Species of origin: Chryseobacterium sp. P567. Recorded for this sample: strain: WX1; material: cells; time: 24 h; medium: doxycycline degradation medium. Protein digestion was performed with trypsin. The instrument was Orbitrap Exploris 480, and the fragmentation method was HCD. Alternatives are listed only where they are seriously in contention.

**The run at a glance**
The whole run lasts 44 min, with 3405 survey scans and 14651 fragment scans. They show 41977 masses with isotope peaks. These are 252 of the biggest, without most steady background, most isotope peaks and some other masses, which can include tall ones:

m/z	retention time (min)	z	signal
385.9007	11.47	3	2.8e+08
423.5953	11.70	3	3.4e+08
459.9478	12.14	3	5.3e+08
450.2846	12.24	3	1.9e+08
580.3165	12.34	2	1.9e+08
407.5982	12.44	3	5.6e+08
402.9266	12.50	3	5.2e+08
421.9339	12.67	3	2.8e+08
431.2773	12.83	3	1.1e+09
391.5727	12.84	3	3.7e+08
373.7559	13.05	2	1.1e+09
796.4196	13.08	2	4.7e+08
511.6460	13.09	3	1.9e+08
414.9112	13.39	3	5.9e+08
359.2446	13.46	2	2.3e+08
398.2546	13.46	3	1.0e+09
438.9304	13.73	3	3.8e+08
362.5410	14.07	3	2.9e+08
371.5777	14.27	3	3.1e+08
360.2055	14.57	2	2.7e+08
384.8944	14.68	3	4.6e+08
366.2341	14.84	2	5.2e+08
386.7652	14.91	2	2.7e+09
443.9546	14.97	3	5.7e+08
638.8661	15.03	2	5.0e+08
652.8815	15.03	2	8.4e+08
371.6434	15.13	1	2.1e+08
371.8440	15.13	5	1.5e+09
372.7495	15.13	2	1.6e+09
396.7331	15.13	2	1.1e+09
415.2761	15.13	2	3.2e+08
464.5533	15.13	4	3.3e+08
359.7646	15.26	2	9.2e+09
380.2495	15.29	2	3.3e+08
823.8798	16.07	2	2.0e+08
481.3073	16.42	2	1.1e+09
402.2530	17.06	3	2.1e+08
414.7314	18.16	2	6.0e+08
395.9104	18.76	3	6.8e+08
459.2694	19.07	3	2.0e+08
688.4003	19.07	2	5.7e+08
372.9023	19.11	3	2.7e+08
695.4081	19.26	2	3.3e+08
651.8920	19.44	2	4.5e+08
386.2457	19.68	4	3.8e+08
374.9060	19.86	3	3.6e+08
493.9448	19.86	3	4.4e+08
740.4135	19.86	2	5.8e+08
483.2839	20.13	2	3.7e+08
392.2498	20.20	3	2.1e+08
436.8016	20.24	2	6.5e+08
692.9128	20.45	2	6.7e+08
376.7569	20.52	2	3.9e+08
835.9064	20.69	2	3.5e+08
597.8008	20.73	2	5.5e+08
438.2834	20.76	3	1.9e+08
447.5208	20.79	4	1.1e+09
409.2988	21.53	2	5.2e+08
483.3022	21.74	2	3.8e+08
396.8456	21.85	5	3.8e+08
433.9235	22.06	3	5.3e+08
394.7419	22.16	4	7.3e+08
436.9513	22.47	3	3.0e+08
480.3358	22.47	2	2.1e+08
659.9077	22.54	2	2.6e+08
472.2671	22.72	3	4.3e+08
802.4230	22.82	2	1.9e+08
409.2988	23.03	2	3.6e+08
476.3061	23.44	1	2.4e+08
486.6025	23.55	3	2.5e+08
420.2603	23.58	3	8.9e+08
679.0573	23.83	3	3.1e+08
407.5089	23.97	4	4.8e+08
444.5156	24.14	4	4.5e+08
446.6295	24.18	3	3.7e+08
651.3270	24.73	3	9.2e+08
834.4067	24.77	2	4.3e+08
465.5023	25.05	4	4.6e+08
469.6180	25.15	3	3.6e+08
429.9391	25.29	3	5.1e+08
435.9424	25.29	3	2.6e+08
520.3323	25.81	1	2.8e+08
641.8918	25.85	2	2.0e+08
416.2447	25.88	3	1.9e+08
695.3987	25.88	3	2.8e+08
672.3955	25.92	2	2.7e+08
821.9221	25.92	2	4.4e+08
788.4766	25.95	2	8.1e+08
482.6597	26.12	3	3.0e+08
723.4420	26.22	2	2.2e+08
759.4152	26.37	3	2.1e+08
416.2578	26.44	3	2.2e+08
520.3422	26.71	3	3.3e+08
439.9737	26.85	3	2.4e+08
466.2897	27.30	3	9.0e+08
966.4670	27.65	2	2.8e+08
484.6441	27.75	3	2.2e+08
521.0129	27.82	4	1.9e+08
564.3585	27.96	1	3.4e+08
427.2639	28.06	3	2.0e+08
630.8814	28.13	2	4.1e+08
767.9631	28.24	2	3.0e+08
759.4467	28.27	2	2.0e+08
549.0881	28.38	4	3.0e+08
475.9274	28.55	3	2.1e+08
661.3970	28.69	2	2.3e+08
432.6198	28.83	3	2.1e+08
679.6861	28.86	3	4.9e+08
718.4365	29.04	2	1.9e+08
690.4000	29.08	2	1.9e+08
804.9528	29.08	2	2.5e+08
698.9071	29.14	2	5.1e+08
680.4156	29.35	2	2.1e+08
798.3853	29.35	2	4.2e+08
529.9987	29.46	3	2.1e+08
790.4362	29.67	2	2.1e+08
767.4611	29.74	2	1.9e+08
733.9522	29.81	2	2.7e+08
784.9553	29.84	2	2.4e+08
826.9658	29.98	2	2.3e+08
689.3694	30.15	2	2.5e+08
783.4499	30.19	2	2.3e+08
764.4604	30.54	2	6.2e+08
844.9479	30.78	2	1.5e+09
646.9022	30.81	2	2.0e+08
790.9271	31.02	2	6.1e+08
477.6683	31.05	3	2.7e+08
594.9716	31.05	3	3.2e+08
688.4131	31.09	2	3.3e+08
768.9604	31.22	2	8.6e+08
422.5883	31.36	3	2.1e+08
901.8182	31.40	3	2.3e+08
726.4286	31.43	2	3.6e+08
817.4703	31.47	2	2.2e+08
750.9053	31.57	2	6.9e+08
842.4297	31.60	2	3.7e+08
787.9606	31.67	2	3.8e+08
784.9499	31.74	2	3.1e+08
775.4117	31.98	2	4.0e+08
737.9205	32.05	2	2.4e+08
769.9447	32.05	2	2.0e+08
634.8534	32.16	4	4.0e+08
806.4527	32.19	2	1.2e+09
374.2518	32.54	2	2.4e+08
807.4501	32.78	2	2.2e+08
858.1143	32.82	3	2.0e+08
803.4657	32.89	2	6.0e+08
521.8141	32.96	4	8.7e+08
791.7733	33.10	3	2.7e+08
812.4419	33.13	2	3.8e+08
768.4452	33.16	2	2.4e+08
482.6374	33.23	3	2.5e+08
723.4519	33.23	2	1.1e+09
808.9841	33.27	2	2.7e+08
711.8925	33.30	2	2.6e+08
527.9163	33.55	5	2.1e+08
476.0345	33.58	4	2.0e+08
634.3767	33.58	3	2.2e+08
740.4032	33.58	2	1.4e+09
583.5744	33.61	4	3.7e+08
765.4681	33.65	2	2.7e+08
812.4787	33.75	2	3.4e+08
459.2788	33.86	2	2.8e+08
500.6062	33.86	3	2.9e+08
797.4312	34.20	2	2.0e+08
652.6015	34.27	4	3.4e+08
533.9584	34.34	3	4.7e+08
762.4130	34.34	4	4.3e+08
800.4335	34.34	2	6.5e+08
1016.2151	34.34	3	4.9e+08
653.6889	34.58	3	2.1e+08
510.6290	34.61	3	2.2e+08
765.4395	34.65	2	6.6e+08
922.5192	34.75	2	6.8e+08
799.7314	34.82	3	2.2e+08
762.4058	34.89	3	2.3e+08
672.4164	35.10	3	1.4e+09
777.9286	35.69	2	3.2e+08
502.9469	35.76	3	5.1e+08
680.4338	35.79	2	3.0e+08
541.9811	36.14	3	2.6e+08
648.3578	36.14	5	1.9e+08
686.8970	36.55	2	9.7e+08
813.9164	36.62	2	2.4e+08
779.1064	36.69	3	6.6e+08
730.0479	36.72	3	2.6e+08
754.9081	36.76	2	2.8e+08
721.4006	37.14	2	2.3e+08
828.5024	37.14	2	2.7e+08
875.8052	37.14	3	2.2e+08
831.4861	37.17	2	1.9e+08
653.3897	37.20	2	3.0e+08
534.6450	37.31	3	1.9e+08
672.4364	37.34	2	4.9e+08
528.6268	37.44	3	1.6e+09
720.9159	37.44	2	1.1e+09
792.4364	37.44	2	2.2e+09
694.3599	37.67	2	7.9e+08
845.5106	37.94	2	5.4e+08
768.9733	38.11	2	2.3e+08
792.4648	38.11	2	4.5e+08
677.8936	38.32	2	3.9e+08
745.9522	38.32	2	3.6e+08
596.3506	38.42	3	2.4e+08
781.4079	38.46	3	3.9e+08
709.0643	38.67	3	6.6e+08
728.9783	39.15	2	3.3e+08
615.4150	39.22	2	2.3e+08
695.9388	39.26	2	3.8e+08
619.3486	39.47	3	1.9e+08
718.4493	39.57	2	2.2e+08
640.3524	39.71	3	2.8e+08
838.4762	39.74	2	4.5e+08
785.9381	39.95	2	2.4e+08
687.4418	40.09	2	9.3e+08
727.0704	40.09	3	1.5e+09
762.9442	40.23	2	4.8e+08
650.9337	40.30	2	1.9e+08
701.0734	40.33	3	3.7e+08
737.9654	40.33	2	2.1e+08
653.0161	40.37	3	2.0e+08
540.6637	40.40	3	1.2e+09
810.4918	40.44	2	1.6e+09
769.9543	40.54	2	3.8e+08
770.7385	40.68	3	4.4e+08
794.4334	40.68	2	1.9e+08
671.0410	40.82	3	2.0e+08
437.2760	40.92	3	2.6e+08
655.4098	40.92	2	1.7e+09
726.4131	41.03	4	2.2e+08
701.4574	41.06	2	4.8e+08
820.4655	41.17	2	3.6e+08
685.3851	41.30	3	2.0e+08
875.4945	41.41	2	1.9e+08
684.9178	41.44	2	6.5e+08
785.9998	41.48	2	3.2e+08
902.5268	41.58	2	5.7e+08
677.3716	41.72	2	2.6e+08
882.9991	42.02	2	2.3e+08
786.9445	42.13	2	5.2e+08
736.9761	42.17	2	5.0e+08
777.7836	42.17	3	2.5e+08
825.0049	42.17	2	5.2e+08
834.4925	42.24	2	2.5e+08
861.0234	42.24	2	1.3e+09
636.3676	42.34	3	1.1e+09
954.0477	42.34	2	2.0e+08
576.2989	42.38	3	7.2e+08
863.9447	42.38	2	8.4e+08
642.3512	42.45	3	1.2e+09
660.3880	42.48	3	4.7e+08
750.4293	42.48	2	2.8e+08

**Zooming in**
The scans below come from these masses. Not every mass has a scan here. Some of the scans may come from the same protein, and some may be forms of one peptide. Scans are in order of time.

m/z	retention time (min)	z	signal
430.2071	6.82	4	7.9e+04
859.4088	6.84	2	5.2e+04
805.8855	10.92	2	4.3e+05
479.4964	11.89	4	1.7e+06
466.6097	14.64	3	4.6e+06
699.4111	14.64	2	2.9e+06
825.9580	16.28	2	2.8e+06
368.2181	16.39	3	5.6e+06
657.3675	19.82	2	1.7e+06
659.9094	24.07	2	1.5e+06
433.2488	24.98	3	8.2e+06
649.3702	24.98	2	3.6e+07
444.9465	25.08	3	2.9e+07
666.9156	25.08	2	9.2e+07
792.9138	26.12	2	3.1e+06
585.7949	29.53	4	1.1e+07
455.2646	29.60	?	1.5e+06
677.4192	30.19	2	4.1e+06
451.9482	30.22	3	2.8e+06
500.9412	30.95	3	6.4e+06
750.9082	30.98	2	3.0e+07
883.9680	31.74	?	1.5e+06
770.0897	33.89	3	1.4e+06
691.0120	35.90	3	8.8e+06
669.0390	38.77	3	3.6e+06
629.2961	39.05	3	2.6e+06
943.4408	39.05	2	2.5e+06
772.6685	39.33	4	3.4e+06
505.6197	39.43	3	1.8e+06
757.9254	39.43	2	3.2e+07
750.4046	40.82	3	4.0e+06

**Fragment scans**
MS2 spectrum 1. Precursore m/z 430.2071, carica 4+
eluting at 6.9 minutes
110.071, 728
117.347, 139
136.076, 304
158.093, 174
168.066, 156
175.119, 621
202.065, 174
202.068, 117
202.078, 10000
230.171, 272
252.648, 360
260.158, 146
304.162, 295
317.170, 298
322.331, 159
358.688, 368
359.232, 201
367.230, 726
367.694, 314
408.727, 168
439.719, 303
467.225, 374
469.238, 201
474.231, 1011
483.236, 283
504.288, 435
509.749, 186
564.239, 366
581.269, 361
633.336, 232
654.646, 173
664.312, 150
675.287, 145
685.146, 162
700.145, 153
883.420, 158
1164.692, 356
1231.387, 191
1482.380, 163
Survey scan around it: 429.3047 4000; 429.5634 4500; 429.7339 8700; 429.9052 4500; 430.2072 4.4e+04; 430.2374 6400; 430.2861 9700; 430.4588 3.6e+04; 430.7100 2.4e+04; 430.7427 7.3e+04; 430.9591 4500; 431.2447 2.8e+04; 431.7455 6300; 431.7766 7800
Best match: [TMT6plex]-HHETSGSATNYER
Match confidence: high, 99%
Fragment ions: imm. H at 110.071, imm. Y at 136.076, y1-NH3+ at 158.093, y1+ at 175.119, tag ion at 230.171, b2++ at 252.648, y2+ at 304.162, b3++ at 317.170, b4-H2O++ at 358.688, b1+ at 367.230, b4++ at 367.694, b6++ at 439.719, y3+ at 467.225, b7-H2O++ at 474.231, b7++ at 483.236, b2+ at 504.288, b8-H2O++ at 509.749, y4-NH3+ at 564.239, y4+ at 581.269, b3+ at 633.336, y5-H2O+ at 664.312

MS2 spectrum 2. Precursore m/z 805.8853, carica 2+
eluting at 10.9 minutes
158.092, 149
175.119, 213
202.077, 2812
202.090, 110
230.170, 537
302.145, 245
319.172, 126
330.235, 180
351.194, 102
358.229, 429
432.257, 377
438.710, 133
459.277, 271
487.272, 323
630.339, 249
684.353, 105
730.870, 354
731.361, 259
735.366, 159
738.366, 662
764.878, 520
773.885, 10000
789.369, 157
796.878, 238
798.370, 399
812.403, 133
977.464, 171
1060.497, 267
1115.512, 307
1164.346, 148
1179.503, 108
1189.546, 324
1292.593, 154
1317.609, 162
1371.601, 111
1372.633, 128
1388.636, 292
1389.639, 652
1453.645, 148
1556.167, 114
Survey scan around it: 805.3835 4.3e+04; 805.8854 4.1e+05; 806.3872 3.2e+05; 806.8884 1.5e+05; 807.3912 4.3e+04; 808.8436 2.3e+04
Best match: [TMT6plex]-QEM[Oxidation]NQSSEISGR
Match confidence: fairly high, 90%
Fragment ions: y1-NH3+ at 158.092, y1+ at 175.119, tag ion at 230.170, y3-NH3+ at 302.145, y3+ at 319.172, a1+ at 330.235, b1+ at 358.229, y4+ at 432.257, a2+ at 459.277, b2+ at 487.272, b4-CH4SO+ at 684.353, y7+ at 735.366, precursor-CH4SO++ at 773.885, precursor-H2O++ at 796.878, y9+ at 977.464, y10-CH4SO+ at 1060.497, b8-CH4SO+ at 1115.512, b8+ at 1179.503, y11-CH4SO+ at 1189.546, b9+ at 1292.593

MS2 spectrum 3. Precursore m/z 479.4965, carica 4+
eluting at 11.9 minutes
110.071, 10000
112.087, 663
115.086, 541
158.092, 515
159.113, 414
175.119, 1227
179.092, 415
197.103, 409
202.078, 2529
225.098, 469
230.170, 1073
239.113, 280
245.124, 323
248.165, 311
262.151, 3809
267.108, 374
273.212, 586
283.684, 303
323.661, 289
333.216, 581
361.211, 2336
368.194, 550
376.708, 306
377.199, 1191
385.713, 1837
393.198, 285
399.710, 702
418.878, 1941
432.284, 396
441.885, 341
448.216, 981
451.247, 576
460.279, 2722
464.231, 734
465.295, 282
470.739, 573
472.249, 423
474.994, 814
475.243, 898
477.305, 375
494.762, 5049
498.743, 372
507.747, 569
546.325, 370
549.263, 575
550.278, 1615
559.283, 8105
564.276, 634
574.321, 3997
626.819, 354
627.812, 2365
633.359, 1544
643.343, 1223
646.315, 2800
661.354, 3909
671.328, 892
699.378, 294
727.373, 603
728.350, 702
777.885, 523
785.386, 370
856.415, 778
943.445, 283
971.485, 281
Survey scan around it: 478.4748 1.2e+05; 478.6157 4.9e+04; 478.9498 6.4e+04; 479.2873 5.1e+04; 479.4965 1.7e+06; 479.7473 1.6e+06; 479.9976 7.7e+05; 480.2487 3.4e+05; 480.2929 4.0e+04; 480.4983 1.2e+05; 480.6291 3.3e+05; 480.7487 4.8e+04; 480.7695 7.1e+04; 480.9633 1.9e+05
Best match: [TMT6plex]-MVNSHESVRPTGESR
Match confidence: high, 99%
Fragment ions: imm. H at 110.071, imm. R-NH3 at 112.087, y1-NH3+ at 158.092, y1+ at 175.119, internal SH-CO at 197.103, internal SH at 225.098, tag ion at 230.170, internal HE-CO at 239.113, y2-NH3+ at 245.124, y2+ at 262.151, internal HE at 267.108, y6++ at 323.661, a1+ at 333.216, b1+ at 361.211, y7-NH3++ at 393.198, b5++ at 399.710, y11+++ at 418.878, a2+ at 432.284, y4+ at 448.216, y8++ at 451.247, b2+ at 460.279, b6++ at 464.231, internal ESVR at 472.249, precursor-H2O++++ at 474.994, precursor-NH3++++ at 475.243, y9++ at 494.762, b7-H2O++ at 498.743, b7++ at 507.747, a3+ at 546.325, y5+ at 549.263, y10-H2O++ at 550.278, y10++ at 559.283, b3+ at 574.321, b9-NH3++ at 626.819, y11++ at 627.812, a4+ at 633.359, b4-H2O+ at 643.343, y6+ at 646.315, b4+ at 661.354, y12++ at 671.328, y13++ at 728.350, y14++ at 777.885, y7-NH3+ at 785.386, y9-NH3+ at 971.485

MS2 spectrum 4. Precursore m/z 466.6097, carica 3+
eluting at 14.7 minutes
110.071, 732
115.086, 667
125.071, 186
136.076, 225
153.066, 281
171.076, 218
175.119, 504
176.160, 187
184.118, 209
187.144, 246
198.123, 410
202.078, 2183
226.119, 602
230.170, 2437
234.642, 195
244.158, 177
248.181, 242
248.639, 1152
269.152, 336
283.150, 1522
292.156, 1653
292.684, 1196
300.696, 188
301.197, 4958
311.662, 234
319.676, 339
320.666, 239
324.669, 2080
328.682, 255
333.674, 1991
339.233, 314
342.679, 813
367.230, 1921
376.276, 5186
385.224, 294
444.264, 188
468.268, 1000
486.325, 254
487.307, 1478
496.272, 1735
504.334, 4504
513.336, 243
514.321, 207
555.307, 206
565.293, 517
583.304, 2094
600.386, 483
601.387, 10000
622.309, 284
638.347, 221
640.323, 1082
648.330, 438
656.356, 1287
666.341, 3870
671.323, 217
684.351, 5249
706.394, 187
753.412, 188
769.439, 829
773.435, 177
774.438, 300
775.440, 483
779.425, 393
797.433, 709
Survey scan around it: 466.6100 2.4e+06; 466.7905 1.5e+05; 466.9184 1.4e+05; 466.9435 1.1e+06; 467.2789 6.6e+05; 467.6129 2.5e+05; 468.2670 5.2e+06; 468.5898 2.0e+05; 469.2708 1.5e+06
Best match: [TMT6plex]-HESTIPQK[TMT6plex]
Match confidence: high, 99%
Fragment ions: imm. H at 110.071, b1++ at 184.118, internal PQ-CO at 198.123, internal PQ at 226.119, tag ion at 230.170, y2-NH3++ at 244.158, b2++ at 248.639, b3-H2O++ at 283.150, b3++ at 292.156, y3-NH3++ at 292.684, y3++ at 301.197, b4-H2O++ at 333.674, a1+ at 339.233, b4++ at 342.679, b1+ at 367.230, y1+ at 376.276, y2-H2O+ at 486.325, y2-NH3+ at 487.307, b2+ at 496.272, y2+ at 504.334, a3+ at 555.307, b3-H2O+ at 565.293, b3+ at 583.304, y3+ at 601.387, a4+ at 656.356, b4-H2O+ at 666.341, b4+ at 684.351, a5+ at 769.439, b5-H2O+ at 779.425, b5+ at 797.433

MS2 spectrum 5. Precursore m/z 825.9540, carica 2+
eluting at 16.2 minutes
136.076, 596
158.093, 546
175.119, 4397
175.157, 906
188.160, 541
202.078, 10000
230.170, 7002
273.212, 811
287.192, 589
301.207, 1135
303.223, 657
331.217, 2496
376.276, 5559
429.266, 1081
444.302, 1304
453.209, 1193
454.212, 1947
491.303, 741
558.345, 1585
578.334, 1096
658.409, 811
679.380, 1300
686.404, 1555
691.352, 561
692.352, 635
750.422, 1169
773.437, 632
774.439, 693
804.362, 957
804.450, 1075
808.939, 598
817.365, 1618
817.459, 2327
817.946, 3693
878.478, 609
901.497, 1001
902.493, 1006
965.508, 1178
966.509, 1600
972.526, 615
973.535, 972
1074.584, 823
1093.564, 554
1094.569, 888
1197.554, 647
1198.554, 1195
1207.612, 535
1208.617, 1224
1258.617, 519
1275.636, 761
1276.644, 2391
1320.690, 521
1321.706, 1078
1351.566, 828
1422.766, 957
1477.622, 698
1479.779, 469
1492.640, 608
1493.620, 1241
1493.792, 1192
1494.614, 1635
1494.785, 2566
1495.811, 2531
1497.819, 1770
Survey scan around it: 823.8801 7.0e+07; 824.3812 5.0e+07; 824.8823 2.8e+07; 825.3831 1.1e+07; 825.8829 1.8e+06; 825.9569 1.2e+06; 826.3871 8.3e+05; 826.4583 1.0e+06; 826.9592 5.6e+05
Best match: [TMT6plex]-TLNQSQATSDK[TMT6plex]
Match confidence: high, 99%
Fragment ions: tag ion at 230.170, a1+ at 303.223, b1+ at 331.217, y1+ at 376.276, b2+ at 444.302, y2+ at 491.303, b3+ at 558.345, y3+ at 578.334, a4+ at 658.409, y4+ at 679.380, b4+ at 686.404, y5+ at 750.422, b5+ at 773.437, y6+ at 878.478, b6+ at 901.497, b6+ isotope at 902.493, y7+ at 965.508, b7+ at 972.526, y8+ at 1093.564, y9+ at 1207.612, b10-NH3+ at 1258.617, b10+ at 1275.636, y10+ at 1320.690

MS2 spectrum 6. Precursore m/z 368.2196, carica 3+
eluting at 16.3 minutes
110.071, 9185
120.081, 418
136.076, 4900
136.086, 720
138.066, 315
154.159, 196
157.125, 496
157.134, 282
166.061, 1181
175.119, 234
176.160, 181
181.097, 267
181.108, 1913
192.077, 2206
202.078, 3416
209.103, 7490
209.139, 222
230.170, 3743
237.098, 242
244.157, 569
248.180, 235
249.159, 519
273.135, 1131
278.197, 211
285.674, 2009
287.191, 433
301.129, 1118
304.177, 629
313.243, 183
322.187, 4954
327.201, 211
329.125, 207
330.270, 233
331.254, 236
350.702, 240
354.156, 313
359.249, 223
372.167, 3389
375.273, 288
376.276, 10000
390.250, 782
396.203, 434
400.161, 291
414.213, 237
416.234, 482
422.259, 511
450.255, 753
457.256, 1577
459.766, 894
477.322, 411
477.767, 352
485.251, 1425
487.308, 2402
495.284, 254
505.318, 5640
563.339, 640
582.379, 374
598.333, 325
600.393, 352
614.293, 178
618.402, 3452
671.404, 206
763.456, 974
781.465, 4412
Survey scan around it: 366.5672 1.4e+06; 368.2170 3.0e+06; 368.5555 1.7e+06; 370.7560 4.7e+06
Best match: LAHYLEK[TMT6plex]
Match confidence: high, 99%
Fragment ions: imm. H at 110.071, imm. Y at 136.076, a2+ at 157.134, internal AH-CO at 181.108, internal AH at 209.103, tag ion at 230.170, y2-H2O++ at 244.157, internal HY-CO at 273.135, internal HY at 301.129, b3-H2O+ at 304.177, b3+ at 322.187, y1-NH3+ at 359.249, internal AHY at 372.167, y1+ at 376.276, internal HYL at 414.213, a4+ at 457.256, y5++ at 459.766, b4+ at 485.251, y2-H2O+ at 487.308, y6++ at 495.284, y2+ at 505.318, b5+ at 598.333, y3-H2O+ at 600.393, y3+ at 618.402, y4-H2O+ at 763.456, y4+ at 781.465

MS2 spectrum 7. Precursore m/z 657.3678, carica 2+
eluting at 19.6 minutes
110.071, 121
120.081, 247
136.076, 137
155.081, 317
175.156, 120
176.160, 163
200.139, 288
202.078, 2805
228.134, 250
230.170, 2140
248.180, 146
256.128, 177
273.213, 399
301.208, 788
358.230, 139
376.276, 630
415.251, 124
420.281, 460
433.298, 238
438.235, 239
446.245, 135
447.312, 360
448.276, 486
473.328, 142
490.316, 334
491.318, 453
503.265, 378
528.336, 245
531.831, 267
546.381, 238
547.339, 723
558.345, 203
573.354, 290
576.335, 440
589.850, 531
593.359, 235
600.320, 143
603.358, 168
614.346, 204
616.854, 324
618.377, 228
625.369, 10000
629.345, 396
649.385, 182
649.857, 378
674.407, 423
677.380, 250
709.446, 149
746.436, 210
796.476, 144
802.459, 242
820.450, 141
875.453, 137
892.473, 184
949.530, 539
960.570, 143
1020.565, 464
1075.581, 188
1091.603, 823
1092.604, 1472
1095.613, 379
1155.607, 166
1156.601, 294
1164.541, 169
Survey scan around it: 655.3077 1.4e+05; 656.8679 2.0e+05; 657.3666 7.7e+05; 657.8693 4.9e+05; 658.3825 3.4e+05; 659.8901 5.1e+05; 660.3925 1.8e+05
Best match: [TMT6plex]-AFQTM[Oxidation]NK[TMT6plex]
Match confidence: fairly high, 90%
Fragment ions: imm. F at 120.081, tag ion at 230.170, a1+ at 273.213, b1+ at 301.208, y1+ at 376.276, a2+ at 420.281, b2+ at 448.276, y2+ at 490.316, y3-CH4SO+ at 573.354, b3+ at 576.335, precursor-CH4SO++ at 625.369, a4+ at 649.385, y4-CH4SO+ at 674.407, b4+ at 677.380, y5-CH4SO+ at 802.459, y6-CH4SO+ at 949.530

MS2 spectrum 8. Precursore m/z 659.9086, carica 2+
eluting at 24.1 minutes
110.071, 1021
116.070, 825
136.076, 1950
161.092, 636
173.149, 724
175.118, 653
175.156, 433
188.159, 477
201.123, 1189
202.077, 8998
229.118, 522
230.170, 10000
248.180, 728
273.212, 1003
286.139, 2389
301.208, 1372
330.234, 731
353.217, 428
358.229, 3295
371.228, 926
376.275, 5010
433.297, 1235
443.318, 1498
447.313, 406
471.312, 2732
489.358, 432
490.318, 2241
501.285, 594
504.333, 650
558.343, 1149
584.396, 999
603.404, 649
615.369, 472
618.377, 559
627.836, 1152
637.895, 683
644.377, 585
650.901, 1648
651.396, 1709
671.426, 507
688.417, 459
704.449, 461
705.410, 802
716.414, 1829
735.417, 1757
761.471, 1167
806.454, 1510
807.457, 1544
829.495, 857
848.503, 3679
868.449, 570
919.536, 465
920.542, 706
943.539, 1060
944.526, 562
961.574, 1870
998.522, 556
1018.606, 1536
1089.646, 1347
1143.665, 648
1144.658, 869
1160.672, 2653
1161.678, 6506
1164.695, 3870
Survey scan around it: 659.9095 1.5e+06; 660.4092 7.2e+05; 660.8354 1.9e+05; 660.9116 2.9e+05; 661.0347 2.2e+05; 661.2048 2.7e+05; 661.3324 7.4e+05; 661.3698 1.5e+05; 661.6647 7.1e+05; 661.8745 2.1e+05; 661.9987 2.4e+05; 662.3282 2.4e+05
Best match: [TMT6plex]-AGISGTINK[TMT6plex]
Match confidence: high, 99%
Fragment ions: tag ion at 230.170, a1+ at 273.212, b1+ at 301.208, a2+ at 330.234, b2+ at 358.229, y1+ at 376.275, a3+ at 443.318, b3+ at 471.312, y2+ at 490.318, b4+ at 558.343, y3+ at 603.404, b5+ at 615.369, precursor-H2O++ at 650.901, precursor-NH3++ at 651.396, a6+ at 688.417, y4+ at 704.449, b6+ at 716.414, y5+ at 761.471, b7+ at 829.495, y6+ at 848.503, b8+ at 943.539, y8+ at 1018.606

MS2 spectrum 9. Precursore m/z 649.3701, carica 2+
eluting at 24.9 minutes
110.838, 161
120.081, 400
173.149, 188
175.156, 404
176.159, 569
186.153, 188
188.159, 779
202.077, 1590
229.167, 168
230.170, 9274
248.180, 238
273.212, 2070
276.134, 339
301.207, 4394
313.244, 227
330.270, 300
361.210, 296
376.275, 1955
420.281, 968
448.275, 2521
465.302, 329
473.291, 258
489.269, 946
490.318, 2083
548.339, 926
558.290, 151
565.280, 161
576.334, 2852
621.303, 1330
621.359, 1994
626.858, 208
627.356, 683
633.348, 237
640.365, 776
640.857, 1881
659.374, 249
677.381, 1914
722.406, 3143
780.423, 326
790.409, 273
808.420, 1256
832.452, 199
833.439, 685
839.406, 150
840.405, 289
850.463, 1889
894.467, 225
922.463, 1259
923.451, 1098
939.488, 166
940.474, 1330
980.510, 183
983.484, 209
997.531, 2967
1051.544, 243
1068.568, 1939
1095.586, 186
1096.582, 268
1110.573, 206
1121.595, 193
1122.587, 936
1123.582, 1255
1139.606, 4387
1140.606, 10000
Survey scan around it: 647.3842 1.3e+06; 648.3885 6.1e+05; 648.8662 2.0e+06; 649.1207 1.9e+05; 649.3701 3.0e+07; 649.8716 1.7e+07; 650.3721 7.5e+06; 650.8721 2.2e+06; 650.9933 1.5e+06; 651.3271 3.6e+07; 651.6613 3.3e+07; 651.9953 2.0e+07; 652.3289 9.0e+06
Compared with scan 7, this peptide measures about 16.00 Da lighter. The peaks in common include that scan's b1+, b2+, b3+, b4+, y1+ and y2+.
Best match: [TMT6plex]-AFQTMNK[TMT6plex]
Match confidence: high, 99%
Fragment ions: imm. F at 120.081, tag ion at 230.170, a1+ at 273.212, internal FQ at 276.134, b1+ at 301.207, y1+ at 376.275, a2+ at 420.281, b2+ at 448.275, y2-NH3+ at 473.291, y2+ at 490.318, a3+ at 548.339, b3+ at 576.334, y3+ at 621.359, precursor-H2O++ at 640.365, precursor-NH3++ at 640.857, b4-H2O+ at 659.374, b4+ at 677.381, y4+ at 722.406, a5+ at 780.423, b5-H2O+ at 790.409, b5+ at 808.420, y5-H2O+ at 832.452, y5-NH3+ at 833.439, y5+ at 850.463, a6+ at 894.467, b6+ at 922.463, y6-NH3+ at 980.510, y6+ at 997.531

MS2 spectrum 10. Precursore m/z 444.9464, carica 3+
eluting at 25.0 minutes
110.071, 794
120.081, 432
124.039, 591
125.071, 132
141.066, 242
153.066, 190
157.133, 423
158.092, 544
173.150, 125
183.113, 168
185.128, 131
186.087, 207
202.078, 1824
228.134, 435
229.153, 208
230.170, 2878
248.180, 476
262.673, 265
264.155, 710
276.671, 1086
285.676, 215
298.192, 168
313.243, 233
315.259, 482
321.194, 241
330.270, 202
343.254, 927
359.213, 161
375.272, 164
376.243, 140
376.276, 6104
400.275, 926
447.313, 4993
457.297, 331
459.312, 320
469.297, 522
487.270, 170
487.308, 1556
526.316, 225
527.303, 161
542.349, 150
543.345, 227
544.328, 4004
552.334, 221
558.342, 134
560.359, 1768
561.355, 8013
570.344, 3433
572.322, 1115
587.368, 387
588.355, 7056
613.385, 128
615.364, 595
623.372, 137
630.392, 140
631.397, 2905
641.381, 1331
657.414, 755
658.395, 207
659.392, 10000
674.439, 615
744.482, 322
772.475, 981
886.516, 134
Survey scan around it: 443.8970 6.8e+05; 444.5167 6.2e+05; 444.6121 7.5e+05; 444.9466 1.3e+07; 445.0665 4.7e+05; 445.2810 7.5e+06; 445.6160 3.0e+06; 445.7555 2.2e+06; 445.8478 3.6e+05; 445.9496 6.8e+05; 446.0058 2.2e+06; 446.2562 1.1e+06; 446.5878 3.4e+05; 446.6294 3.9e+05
Best match: [TMT6plex]-IGSTALNAK[TMT6plex]
Match confidence: high, 99%
Fragment ions: internal AL-CO at 157.133, internal NA-CO at 158.092, internal AL at 185.128, internal NA at 186.087, internal LN at 228.134, tag ion at 230.170, a1+ at 315.259, b1+ at 343.254, y1+ at 376.276, b2+ at 400.275, y2+ at 447.313, a3+ at 459.312, b3-H2O+ at 469.297, b3+ at 487.308, y3-H2O+ at 543.345, y3-NH3+ at 544.328, a4+ at 560.359, y3+ at 561.355, b4-H2O+ at 570.344, b4+ at 588.355, a5+ at 631.397, b5-H2O+ at 641.381, y4-NH3+ at 657.414, b5+ at 659.392, y4+ at 674.439, a6+ at 744.482, b6+ at 772.475, b7+ at 886.516

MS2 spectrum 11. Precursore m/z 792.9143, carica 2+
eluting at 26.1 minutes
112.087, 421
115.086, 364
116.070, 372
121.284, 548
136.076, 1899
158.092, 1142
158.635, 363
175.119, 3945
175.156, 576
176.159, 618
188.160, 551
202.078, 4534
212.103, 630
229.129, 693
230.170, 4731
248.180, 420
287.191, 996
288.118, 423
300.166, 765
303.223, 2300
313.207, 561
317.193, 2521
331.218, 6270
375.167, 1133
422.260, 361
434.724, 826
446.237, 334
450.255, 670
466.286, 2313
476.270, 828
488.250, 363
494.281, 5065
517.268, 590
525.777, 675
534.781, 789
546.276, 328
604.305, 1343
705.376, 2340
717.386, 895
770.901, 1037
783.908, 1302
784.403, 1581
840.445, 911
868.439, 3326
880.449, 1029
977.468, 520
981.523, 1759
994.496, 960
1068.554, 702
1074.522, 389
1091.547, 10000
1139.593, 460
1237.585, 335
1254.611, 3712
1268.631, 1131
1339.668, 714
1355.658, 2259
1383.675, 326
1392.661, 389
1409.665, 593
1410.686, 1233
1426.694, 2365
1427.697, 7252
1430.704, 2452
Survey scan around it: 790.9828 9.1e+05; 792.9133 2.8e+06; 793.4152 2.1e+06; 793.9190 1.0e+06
Best match: [TMT6plex]-TYPNYISAEAAR
Match confidence: high, 99%
Fragment ions: imm. R-NH3 at 112.087, imm. Y at 136.076, y1-NH3+ at 158.092, y1+ at 175.119, internal PN at 212.103, y2-NH3+ at 229.129, tag ion at 230.170, internal SAE at 288.118, y3-NH3+ at 300.166, a1+ at 303.223, y3+ at 317.193, b1+ at 331.218, internal YPN at 375.167, y4+ at 446.237, a2+ at 466.286, b2-H2O+ at 476.270, internal PNYI at 488.250, b2+ at 494.281, y5+ at 517.268, y10++ at 546.276, y6+ at 604.305, b4+ at 705.376, y7+ at 717.386, precursor-H2O++ at 783.908, precursor-NH3++ at 784.403, a5+ at 840.445, b5+ at 868.439, y8+ at 880.449, y9-NH3+ at 977.468, b6+ at 981.523, y9+ at 994.496, b7+ at 1068.554, y10-NH3+ at 1074.522, y10+ at 1091.547, b8+ at 1139.593, y11-NH3+ at 1237.585, y11+ at 1254.611, b9+ at 1268.631, b10+ at 1339.668

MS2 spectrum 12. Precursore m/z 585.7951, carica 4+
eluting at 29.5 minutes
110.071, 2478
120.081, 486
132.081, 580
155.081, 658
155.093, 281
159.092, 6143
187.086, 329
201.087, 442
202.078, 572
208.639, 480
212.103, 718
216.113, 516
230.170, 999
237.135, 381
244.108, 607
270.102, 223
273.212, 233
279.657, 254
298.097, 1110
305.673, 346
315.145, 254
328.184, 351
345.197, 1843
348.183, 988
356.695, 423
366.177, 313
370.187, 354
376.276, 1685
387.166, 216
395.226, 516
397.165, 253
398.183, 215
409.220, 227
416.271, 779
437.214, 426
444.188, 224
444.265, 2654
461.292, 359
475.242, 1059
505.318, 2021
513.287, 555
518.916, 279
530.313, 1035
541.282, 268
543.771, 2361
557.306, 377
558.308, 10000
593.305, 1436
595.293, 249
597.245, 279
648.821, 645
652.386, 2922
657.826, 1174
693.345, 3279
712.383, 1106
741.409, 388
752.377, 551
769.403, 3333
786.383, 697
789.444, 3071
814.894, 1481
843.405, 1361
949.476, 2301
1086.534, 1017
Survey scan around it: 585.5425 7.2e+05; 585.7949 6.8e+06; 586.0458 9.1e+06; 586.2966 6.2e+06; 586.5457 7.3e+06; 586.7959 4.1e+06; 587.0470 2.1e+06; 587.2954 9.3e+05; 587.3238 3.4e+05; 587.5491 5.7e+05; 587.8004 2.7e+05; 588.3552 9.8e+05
Best match: [TMT6plex]-DVNPGGWAEVHC[Carbamidomethyl]HFEK[TMT6plex]
Match confidence: high, 99%
Fragment ions: imm. H at 110.071, imm. F at 120.081, internal PG at 155.081, imm. W at 159.092, internal AE at 201.087, internal NP at 212.103, internal GW-CO at 216.113, tag ion at 230.170, internal VH at 237.135, internal GW at 244.108, internal HC[Carbamidomethyl]-CO at 270.102, internal HC[Carbamidomethyl] at 298.097, internal GWA at 315.145, b1+ at 345.197, internal EVH at 366.177, y1+ at 376.276, internal WAE at 387.166, y4++ at 395.226, internal VHC[Carbamidomethyl] at 397.165, internal PGGW at 398.183, a2+ at 416.271, internal AEVH at 437.214, internal GWAE at 444.188, b2+ at 444.265, y5++ at 475.242, y2+ at 505.318, a3+ at 530.313, b3-NH3+ at 541.282, y6++ at 543.771, b3+ at 558.308, y7++ at 593.305, y8-H2O++ at 648.821, y3+ at 652.386, y8++ at 657.826, y9++ at 693.345, b5+ at 712.383, a6+ at 741.409, b6-NH3+ at 752.377, b6+ at 769.403, y10++ at 786.383, y4+ at 789.444, y11++ at 814.894, y12++ at 843.405, y5+ at 949.476, y6+ at 1086.534

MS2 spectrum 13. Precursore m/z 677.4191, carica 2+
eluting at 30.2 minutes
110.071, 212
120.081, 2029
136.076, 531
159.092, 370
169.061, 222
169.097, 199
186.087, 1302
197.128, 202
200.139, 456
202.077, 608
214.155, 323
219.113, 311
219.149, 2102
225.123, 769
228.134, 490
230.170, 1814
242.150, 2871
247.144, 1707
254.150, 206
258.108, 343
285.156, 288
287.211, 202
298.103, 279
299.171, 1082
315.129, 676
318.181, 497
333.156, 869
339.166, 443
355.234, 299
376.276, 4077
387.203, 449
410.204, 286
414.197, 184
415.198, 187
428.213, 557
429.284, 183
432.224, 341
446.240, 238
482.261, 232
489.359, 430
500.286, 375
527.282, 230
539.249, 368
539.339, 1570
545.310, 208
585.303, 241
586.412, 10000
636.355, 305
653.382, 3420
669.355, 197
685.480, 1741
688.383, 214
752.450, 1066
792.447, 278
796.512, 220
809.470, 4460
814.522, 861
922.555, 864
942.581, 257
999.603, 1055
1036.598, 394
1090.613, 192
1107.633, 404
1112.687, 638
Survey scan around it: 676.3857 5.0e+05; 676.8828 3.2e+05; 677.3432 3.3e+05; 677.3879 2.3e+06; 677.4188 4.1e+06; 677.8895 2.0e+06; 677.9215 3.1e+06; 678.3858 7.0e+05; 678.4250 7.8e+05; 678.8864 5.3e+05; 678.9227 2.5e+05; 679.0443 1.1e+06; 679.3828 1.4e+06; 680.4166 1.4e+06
Best match: IQLGQEVPIK[TMT6plex]
Match confidence: high, 99%
Fragment ions: internal GQ at 186.087, internal VP at 197.128, a2+ at 214.155, b2-NH3+ at 225.123, tag ion at 230.170, b2+ at 242.150, internal QE at 258.108, internal QLG at 299.171, internal GQE at 315.129, b3+ at 355.234, y1+ at 376.276, internal GQEV at 414.197, internal LGQE at 428.213, y2+ at 489.359, y3+ at 586.412, b6+ at 669.355, y4+ at 685.480, y5-H2O+ at 796.512, y5+ at 814.522, y6+ at 942.581, y7+ at 999.603, y8+ at 1112.687

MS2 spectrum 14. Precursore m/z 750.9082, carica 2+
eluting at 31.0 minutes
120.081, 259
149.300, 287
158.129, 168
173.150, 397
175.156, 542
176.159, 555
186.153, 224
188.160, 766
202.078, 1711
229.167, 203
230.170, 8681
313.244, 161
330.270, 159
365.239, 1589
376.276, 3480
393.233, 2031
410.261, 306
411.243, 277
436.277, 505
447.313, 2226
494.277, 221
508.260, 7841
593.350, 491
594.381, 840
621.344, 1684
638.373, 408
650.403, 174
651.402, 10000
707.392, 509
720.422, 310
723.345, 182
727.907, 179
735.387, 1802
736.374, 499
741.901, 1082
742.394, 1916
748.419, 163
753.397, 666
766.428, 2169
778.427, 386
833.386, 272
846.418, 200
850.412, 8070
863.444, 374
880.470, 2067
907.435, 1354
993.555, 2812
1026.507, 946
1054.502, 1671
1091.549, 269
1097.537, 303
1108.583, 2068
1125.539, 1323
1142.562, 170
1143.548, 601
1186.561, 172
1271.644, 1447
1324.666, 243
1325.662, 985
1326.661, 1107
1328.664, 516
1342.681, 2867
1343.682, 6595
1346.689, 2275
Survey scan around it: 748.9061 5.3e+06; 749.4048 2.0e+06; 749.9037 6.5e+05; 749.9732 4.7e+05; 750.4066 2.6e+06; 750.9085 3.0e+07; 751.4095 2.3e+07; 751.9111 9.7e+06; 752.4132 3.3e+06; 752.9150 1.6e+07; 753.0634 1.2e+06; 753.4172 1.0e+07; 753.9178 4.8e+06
Best match: [TMT6plex]-YDLNN[Deamidated]GFAK[TMT6plex]
Match confidence: high, 99%
Fragment ions: imm. F at 120.081, tag ion at 230.170, a1+ at 365.239, y1+ at 376.276, b1+ at 393.233, y2+ at 447.313, b2+ at 508.260, a3+ at 593.350, y3+ at 594.381, b3+ at 621.344, y4+ at 651.402, a4+ at 707.392, b4+ at 735.387, precursor-H2O++ at 741.901, precursor-NH3++ at 742.394, y5+ at 766.428, b5-NH3+ at 833.386, b5+ at 850.412, y6-NH3+ at 863.444, y6+ at 880.470, b6+ at 907.435, y7+ at 993.555, a7+ at 1026.507, b7+ at 1054.502, y8-NH3+ at 1091.549, y8+ at 1108.583, b8+ at 1125.539

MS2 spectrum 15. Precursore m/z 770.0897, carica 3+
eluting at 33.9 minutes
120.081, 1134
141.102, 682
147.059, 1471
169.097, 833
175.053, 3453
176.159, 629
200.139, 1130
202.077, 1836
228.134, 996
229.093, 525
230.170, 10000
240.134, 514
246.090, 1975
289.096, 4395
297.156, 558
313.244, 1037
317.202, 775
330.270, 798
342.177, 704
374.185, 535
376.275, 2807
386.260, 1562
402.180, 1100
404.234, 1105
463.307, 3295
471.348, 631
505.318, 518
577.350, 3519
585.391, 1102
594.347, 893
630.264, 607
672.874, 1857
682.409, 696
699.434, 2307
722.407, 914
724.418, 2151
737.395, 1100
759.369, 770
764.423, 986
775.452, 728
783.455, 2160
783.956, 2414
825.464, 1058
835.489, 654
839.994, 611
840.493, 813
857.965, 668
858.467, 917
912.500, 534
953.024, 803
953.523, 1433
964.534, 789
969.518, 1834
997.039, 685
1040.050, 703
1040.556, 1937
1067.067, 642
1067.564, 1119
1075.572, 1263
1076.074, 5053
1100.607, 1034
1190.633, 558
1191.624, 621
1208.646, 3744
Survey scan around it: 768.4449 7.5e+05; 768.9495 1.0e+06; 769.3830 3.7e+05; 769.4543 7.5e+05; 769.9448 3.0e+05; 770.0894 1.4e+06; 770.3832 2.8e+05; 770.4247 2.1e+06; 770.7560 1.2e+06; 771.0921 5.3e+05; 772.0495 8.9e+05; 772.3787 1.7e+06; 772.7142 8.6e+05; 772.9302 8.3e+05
Best match: [TMT6plex]-SSPEEIK[TMT6plex]DELQMSK[TMT6plex]
Match confidence: fairly high, 90%
Fragment ions: tag ion at 230.170, b1+ at 317.202, y1+ at 376.275, b2+ at 404.234, y2+ at 463.307, y3+ at 594.347, b8++ at 672.874, y4+ at 722.407, b9++ at 737.395, b5+ at 759.369, precursor-NH3+++ at 764.423, y9++ at 775.452, y5+ at 835.489, b11++ at 857.965, b11++ isotope at 858.467, y12++ at 953.024, y12++ isotope at 953.523, y6+ at 964.534

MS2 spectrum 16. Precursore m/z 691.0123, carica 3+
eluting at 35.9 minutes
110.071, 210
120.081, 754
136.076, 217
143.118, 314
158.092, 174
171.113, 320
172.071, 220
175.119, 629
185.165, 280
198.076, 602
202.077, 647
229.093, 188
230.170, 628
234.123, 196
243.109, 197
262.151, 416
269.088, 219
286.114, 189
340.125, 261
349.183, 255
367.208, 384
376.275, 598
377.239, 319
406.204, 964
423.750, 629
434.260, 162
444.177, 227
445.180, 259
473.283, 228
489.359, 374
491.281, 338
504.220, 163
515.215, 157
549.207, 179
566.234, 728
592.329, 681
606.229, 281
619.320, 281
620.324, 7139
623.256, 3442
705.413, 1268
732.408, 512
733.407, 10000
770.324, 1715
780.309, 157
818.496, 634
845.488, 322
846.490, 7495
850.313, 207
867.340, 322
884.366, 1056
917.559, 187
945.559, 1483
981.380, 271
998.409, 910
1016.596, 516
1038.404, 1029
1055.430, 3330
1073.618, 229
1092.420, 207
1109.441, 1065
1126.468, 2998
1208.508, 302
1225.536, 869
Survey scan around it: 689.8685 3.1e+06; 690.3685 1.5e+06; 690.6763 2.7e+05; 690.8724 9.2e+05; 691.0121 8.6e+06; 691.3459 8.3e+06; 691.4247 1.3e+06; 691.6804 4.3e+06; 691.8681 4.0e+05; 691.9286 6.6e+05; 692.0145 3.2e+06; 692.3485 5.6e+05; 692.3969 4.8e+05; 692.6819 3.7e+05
Best match: [TMT6plex]-FGGEILVAGNNFGC[Carbamidomethyl]GSSR
Match confidence: high, 99%
Fragment ions: imm. F at 120.081, internal VA-CO at 143.118, y1-NH3+ at 158.092, internal VA at 171.113, internal GN at 172.071, y1+ at 175.119, internal NN at 229.093, tag ion at 230.170, internal AGN at 243.109, y2+ at 262.151, internal GNN at 286.114, y3+ at 349.183, b1+ at 377.239, y4+ at 406.204, b2+ at 434.260, b3+ at 491.281, y5-NH3+ at 549.207, y5+ at 566.234, a4+ at 592.329, y6-NH3+ at 606.229, b4+ at 620.324, y6+ at 623.256, a5+ at 705.413, b5+ at 733.407, y7+ at 770.324, a6+ at 818.496, b6+ at 846.490, y8-NH3+ at 867.340, y8+ at 884.366, a7+ at 917.559, b7+ at 945.559, y9-NH3+ at 981.380, y9+ at 998.409, b8+ at 1016.596, y10-NH3+ at 1038.404, y10+ at 1055.430, b9+ at 1073.618, y11-NH3+ at 1109.441, y11+ at 1126.468, y12-NH3+ at 1208.508, y12+ at 1225.536

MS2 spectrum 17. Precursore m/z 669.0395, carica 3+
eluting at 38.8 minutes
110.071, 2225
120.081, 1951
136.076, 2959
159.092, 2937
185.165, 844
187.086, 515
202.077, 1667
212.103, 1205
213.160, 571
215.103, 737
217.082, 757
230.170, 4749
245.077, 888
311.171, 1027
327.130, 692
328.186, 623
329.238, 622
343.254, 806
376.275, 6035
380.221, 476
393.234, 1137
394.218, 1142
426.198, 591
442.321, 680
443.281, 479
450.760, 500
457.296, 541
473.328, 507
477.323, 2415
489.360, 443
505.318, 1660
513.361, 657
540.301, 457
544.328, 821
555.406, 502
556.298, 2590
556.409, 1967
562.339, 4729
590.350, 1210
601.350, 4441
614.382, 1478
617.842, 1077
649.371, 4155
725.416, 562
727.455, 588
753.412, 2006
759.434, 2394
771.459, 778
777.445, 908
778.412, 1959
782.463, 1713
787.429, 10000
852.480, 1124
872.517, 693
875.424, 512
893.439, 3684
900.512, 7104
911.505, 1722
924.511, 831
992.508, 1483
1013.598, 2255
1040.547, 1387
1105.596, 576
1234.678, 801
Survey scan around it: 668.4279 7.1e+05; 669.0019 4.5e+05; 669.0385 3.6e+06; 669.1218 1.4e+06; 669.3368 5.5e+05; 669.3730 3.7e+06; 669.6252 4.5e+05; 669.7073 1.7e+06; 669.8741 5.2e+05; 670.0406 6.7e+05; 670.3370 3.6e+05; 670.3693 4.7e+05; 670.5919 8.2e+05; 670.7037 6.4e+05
Best match: [TMT6plex]-INSGWILVDESGEK[TMT6plex]
Match confidence: high, 99%
Fragment ions: imm. W at 159.092, internal LV-CO at 185.165, internal LV at 213.160, internal VD at 215.103, internal ES at 217.082, tag ion at 230.170, internal DE at 245.077, internal LVD at 328.186, b1+ at 343.254, y1+ at 376.275, b2+ at 457.296, y2+ at 505.318, b3+ at 544.328, y3+ at 562.339, b4+ at 601.350, y4+ at 649.371, a5+ at 759.434, y5+ at 778.412, b5+ at 787.429, a6+ at 872.517, y6-H2O+ at 875.424, y6+ at 893.439, b6+ at 900.512, y7+ at 992.508, b7+ at 1013.598, y8+ at 1105.596

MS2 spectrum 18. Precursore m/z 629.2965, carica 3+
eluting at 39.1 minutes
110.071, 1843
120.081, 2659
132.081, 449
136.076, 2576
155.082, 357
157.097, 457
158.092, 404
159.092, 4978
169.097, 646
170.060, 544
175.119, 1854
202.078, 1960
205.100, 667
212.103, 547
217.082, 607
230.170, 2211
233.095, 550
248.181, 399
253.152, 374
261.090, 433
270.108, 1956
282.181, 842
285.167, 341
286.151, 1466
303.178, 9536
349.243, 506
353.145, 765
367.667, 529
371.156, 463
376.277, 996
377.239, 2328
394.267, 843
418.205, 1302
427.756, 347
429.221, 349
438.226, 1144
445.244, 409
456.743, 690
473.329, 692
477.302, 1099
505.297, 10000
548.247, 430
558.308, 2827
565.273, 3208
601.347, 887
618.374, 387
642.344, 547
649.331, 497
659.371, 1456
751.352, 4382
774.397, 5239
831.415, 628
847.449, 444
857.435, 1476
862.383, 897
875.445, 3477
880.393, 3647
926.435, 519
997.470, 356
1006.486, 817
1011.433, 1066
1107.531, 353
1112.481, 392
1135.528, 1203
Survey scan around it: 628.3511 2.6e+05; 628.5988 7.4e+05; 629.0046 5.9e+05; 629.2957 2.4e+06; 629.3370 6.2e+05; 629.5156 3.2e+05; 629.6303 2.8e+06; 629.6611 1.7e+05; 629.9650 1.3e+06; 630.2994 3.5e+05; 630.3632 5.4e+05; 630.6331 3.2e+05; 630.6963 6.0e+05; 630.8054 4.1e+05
Best match: [TMT6plex]-FQPGDTMEWFDQR
Match confidence: high, 99%
Fragment ions: imm. F at 120.081, internal PG at 155.082, y1-NH3+ at 158.092, imm. W at 159.092, y1+ at 175.119, internal TM-CO at 205.100, internal DT at 217.082, tag ion at 230.170, internal TM at 233.095, internal ME at 261.090, internal PGD at 270.108, y2-H2O+ at 285.167, y2-NH3+ at 286.151, y2+ at 303.178, a1+ at 349.243, y5-NH3++ at 367.667, internal PGDT at 371.156, b1+ at 377.239, y3+ at 418.205, a2+ at 477.302, b2+ at 505.297, y4-NH3+ at 548.247, y4+ at 565.273, b4-NH3+ at 642.344, b4+ at 659.371, y5+ at 751.352, b5+ at 774.397, a6+ at 847.449, b6-H2O+ at 857.435, y6-H2O+ at 862.383, b6+ at 875.445, y6+ at 880.393, b7+ at 1006.486, y7+ at 1011.433, a8+ at 1107.531, y8+ at 1112.481, b8+ at 1135.528

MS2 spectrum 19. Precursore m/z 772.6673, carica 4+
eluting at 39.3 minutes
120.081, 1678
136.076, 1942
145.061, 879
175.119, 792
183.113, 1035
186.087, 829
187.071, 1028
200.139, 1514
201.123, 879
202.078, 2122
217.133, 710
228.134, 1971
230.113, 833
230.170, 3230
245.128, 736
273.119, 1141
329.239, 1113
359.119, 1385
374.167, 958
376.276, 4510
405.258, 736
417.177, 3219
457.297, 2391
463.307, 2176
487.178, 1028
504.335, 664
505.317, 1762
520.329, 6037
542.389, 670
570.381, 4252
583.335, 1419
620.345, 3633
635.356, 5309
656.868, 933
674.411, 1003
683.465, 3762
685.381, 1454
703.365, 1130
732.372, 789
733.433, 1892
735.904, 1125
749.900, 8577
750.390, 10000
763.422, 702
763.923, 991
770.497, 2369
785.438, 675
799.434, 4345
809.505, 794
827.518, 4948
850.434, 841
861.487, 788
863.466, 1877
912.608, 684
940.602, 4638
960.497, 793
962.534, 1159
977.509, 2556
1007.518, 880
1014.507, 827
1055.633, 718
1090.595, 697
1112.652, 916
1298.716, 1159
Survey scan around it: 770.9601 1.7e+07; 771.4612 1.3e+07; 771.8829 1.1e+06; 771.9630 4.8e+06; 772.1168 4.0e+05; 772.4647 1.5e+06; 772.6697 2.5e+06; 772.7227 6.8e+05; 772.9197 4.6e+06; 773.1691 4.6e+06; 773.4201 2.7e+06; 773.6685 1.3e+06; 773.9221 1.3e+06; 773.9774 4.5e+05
Best match: [TMT6plex]-VQILSGLN[Deamidated]GGEQVVTSGQINLDN[Deamidated]GSK[TMT6plex]
Match confidence: high, 98%
Fragment ions: internal SG at 145.061, internal LS-H2O at 183.113, internal GQ at 186.087, internal GE at 187.071, internal QV-CO at 200.139, internal LS at 201.123, internal QV at 228.134, tag ion at 230.170, internal SGQ at 273.119, b1+ at 329.239, internal N[Deamidated]GGE at 359.119, internal TSGQ at 374.167, y1+ at 376.276, b2+ at 457.297, y2+ at 463.307, y3+ at 520.329, a3+ at 542.389, b3+ at 570.381, y4+ at 635.356, b4+ at 683.465, y5+ at 750.390, b5+ at 770.497, b6-H2O+ at 809.505, b6+ at 827.518, y6+ at 863.466, a7+ at 912.608, b7+ at 940.602, y7+ at 977.509, b8+ at 1055.633, y8+ at 1090.595, b9+ at 1112.652, b11+ at 1298.716

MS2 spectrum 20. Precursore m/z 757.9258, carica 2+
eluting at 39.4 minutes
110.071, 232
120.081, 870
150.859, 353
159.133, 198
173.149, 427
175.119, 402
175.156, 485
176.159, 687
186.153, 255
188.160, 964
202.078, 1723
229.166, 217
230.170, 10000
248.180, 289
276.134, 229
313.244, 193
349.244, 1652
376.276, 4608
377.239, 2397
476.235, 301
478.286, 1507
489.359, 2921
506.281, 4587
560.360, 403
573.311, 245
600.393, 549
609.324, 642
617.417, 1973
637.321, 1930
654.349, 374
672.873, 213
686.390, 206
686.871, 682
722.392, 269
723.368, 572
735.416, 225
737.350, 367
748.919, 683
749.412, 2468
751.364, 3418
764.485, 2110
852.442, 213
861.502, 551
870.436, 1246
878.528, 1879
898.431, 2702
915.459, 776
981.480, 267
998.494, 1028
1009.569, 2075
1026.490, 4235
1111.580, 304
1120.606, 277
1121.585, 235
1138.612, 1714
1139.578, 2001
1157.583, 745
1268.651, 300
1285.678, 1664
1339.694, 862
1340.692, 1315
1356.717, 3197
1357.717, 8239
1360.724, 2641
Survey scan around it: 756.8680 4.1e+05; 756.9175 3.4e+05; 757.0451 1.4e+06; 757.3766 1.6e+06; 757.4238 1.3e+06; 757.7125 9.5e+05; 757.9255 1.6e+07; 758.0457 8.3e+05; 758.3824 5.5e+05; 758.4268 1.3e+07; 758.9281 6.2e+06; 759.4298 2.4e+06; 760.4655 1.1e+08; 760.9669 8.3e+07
Best match: [TMT6plex]-FEMNFQLK[TMT6plex]
Match confidence: high, 99%
Fragment ions: imm. F at 120.081, tag ion at 230.170, internal FQ at 276.134, a1+ at 349.244, y1+ at 376.276, b1+ at 377.239, a2+ at 478.286, y2+ at 489.359, b2+ at 506.281, y3-NH3+ at 600.393, a3+ at 609.324, y3+ at 617.417, b3+ at 637.321, a4+ at 723.368, precursor-H2O++ at 748.919, precursor-NH3++ at 749.412, b4+ at 751.364, y4+ at 764.485, y5-NH3+ at 861.502, a5+ at 870.436, y5+ at 878.528, b5+ at 898.431, a6+ at 998.494, y6+ at 1009.569, b6+ at 1026.490, a7+ at 1111.580, y7-H2O+ at 1120.606, y7+ at 1138.612, b7+ at 1139.578

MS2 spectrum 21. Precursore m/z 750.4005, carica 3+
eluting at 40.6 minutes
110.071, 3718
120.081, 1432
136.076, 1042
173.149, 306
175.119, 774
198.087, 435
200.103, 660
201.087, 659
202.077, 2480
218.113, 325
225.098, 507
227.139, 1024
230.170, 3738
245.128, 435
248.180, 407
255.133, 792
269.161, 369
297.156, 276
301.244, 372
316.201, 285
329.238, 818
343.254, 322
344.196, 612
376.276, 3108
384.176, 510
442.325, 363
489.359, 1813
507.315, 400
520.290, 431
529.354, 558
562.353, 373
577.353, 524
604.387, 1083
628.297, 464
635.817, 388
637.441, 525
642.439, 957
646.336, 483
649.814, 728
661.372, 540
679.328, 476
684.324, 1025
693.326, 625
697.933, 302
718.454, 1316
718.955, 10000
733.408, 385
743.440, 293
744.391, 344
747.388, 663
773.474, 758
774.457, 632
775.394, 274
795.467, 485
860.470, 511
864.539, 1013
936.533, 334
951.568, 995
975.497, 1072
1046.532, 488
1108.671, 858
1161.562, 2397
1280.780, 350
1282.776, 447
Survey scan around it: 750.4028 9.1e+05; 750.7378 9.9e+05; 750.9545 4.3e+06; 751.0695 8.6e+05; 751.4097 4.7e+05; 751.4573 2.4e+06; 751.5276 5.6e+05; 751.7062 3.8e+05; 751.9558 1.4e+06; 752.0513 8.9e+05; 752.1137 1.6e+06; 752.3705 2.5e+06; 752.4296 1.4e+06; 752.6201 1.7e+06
Best match: [TMT6plex]-WTETIDADHSLFDLK[TMT6plex]
Match confidence: high, 99%
Fragment ions: imm. H at 110.071, imm. F at 120.081, tag ion at 230.170, y1+ at 376.276, y2+ at 489.359, y3+ at 604.387, b3+ at 646.336, b9++ at 649.814, b10-H2O++ at 684.324, b10++ at 693.326, precursor-H2O+++ at 744.391, b4+ at 747.388, b5+ at 860.470, y5+ at 864.539, y6+ at 951.568, b6+ at 975.497, b7+ at 1046.532, b8+ at 1161.562

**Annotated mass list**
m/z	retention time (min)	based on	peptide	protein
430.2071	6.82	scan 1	[TMT6plex]-HHETSGSATNYER	Glycoside hydrolase family 97 protein (A0A411DLZ4)
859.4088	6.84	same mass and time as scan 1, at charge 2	[TMT6plex]-HHETSGSATNYER	Glycoside hydrolase family 97 protein (A0A411DLZ4)
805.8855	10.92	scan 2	[TMT6plex]-QEM[Oxidation]NQSSEISGR	Efflux RND transporter periplasmic adaptor subunit (A0A411DQB9)
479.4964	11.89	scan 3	[TMT6plex]-MVNSHESVRPTGESR	Glycoside hydrolase family 97 protein (A0A411DLZ4)
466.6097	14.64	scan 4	[TMT6plex]-HESTIPQK[TMT6plex]	DUF1015 domain-containing protein (A0A411DT80)
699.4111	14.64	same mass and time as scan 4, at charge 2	[TMT6plex]-HESTIPQK[TMT6plex]	DUF1015 domain-containing protein (A0A411DT80)
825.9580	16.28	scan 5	[TMT6plex]-TLNQSQATSDK[TMT6plex]	Efflux RND transporter periplasmic adaptor subunit (A0AAD0YUR8)
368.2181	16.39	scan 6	LAHYLEK[TMT6plex]	DUF1015 domain-containing protein (A0A411DT80)
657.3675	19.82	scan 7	[TMT6plex]-AFQTM[Oxidation]NK[TMT6plex]	Glycoside hydrolase family 97 protein (A0A411DLZ4)
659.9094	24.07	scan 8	[TMT6plex]-AGISGTINK[TMT6plex]	Efflux RND transporter periplasmic adaptor subunit (A0A411DQB9)
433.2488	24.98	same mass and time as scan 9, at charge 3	[TMT6plex]-AFQTMNK[TMT6plex]	Glycoside hydrolase family 97 protein (A0A411DLZ4)
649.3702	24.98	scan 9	[TMT6plex]-AFQTMNK[TMT6plex]	Glycoside hydrolase family 97 protein (A0A411DLZ4)
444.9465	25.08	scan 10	[TMT6plex]-IGSTALNAK[TMT6plex]	a variant or close relative of DUF1015 domain-containing protein (A0A411DT80)
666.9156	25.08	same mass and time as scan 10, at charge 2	[TMT6plex]-IGSTALNAK[TMT6plex]	a variant or close relative of DUF1015 domain-containing protein (A0A411DT80)
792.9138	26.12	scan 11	[TMT6plex]-TYPNYISAEAAR	Glycoside hydrolase family 97 protein (A0A411DLZ4)
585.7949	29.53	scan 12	[TMT6plex]-DVNPGGWAEVHC[Carbamidomethyl]HFEK[TMT6plex]	Efflux RND transporter periplasmic adaptor subunit (A0AAD0YUR8)
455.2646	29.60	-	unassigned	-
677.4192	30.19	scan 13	IQLGQEVPIK[TMT6plex]	Efflux RND transporter periplasmic adaptor subunit (A0A411DQB9)
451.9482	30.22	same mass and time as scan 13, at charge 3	IQLGQEVPIK[TMT6plex]	Efflux RND transporter periplasmic adaptor subunit (A0A411DQB9)
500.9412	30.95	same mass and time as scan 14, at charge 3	[TMT6plex]-YDLNN[Deamidated]GFAK[TMT6plex]	Glycoside hydrolase family 97 protein (A0A411DLZ4)
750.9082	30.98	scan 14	[TMT6plex]-YDLNN[Deamidated]GFAK[TMT6plex]	Glycoside hydrolase family 97 protein (A0A411DLZ4)
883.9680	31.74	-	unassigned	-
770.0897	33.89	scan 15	[TMT6plex]-SSPEEIK[TMT6plex]DELQMSK[TMT6plex]	RNA-binding protein (A0A411DQC3)
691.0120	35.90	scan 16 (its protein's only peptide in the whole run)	[TMT6plex]-FGGEILVAGNNFGC[Carbamidomethyl]GSSR	leuD (rests on one peptide)
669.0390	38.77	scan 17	[TMT6plex]-INSGWILVDESGEK[TMT6plex]	RNA-binding protein (A0A411DQC3)
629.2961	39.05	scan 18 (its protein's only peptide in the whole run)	[TMT6plex]-FQPGDTMEWFDQR	Flavoprotein (A0A0N1KS28) (rests on one peptide)
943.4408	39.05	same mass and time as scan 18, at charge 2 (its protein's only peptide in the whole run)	[TMT6plex]-FQPGDTMEWFDQR	Flavoprotein (A0A0N1KS28) (rests on one peptide)
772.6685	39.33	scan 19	[TMT6plex]-VQILSGLN[Deamidated]GGEQVVTSGQINLDN[Deamidated]GSK[TMT6plex]	Efflux RND transporter periplasmic adaptor subunit (A0A411DQB9)
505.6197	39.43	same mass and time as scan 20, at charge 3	[TMT6plex]-FEMNFQLK[TMT6plex]	Glycoside hydrolase family 97 protein (A0A411DLZ4)
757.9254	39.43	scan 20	[TMT6plex]-FEMNFQLK[TMT6plex]	Glycoside hydrolase family 97 protein (A0A411DLZ4)
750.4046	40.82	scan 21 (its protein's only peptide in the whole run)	[TMT6plex]-WTETIDADHSLFDLK[TMT6plex]	Transport permease protein (A0A411DR36) (rests on one peptide)

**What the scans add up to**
- Scans 1, 3, 7, 9, 11, 14 and 20: 6 peptides of Glycoside hydrolase family 97 protein (EU348_09380, A0A411DLZ4, Chryseobacterium indologenes). These scans cover residues 30-37, 82-90, 428-440, 445-451 and 494-520 of its 718 residues.
- Scans 2, 8, 13 and 19: 4 peptides of Efflux RND transporter periplasmic adaptor subunit (EU348_15830, A0A411DQB9, Chryseobacterium indologenes). These scans cover residues 69-80, 169-177, 215-224 and 323-348 of its 353 residues.
- Scans 4, 6 and 10: 3 peptides of DUF1015 domain-containing protein (EU348_21265, A0A411DT80, Chryseobacterium indologenes) or of its close relatives.
- Scans 5 and 12: 2 peptides of Efflux RND transporter periplasmic adaptor subunit (EG352_07700, A0AAD0YUR8, Chryseobacterium indologenes). These scans cover residues 142-152 and 272-287 of its 381 residues.
- Scans 15 and 17: 2 peptides of RNA-binding protein (EU348_15795, A0A411DQC3, Chryseobacterium indologenes). These scans cover residues 15-28 and 235-248 of its 274 residues.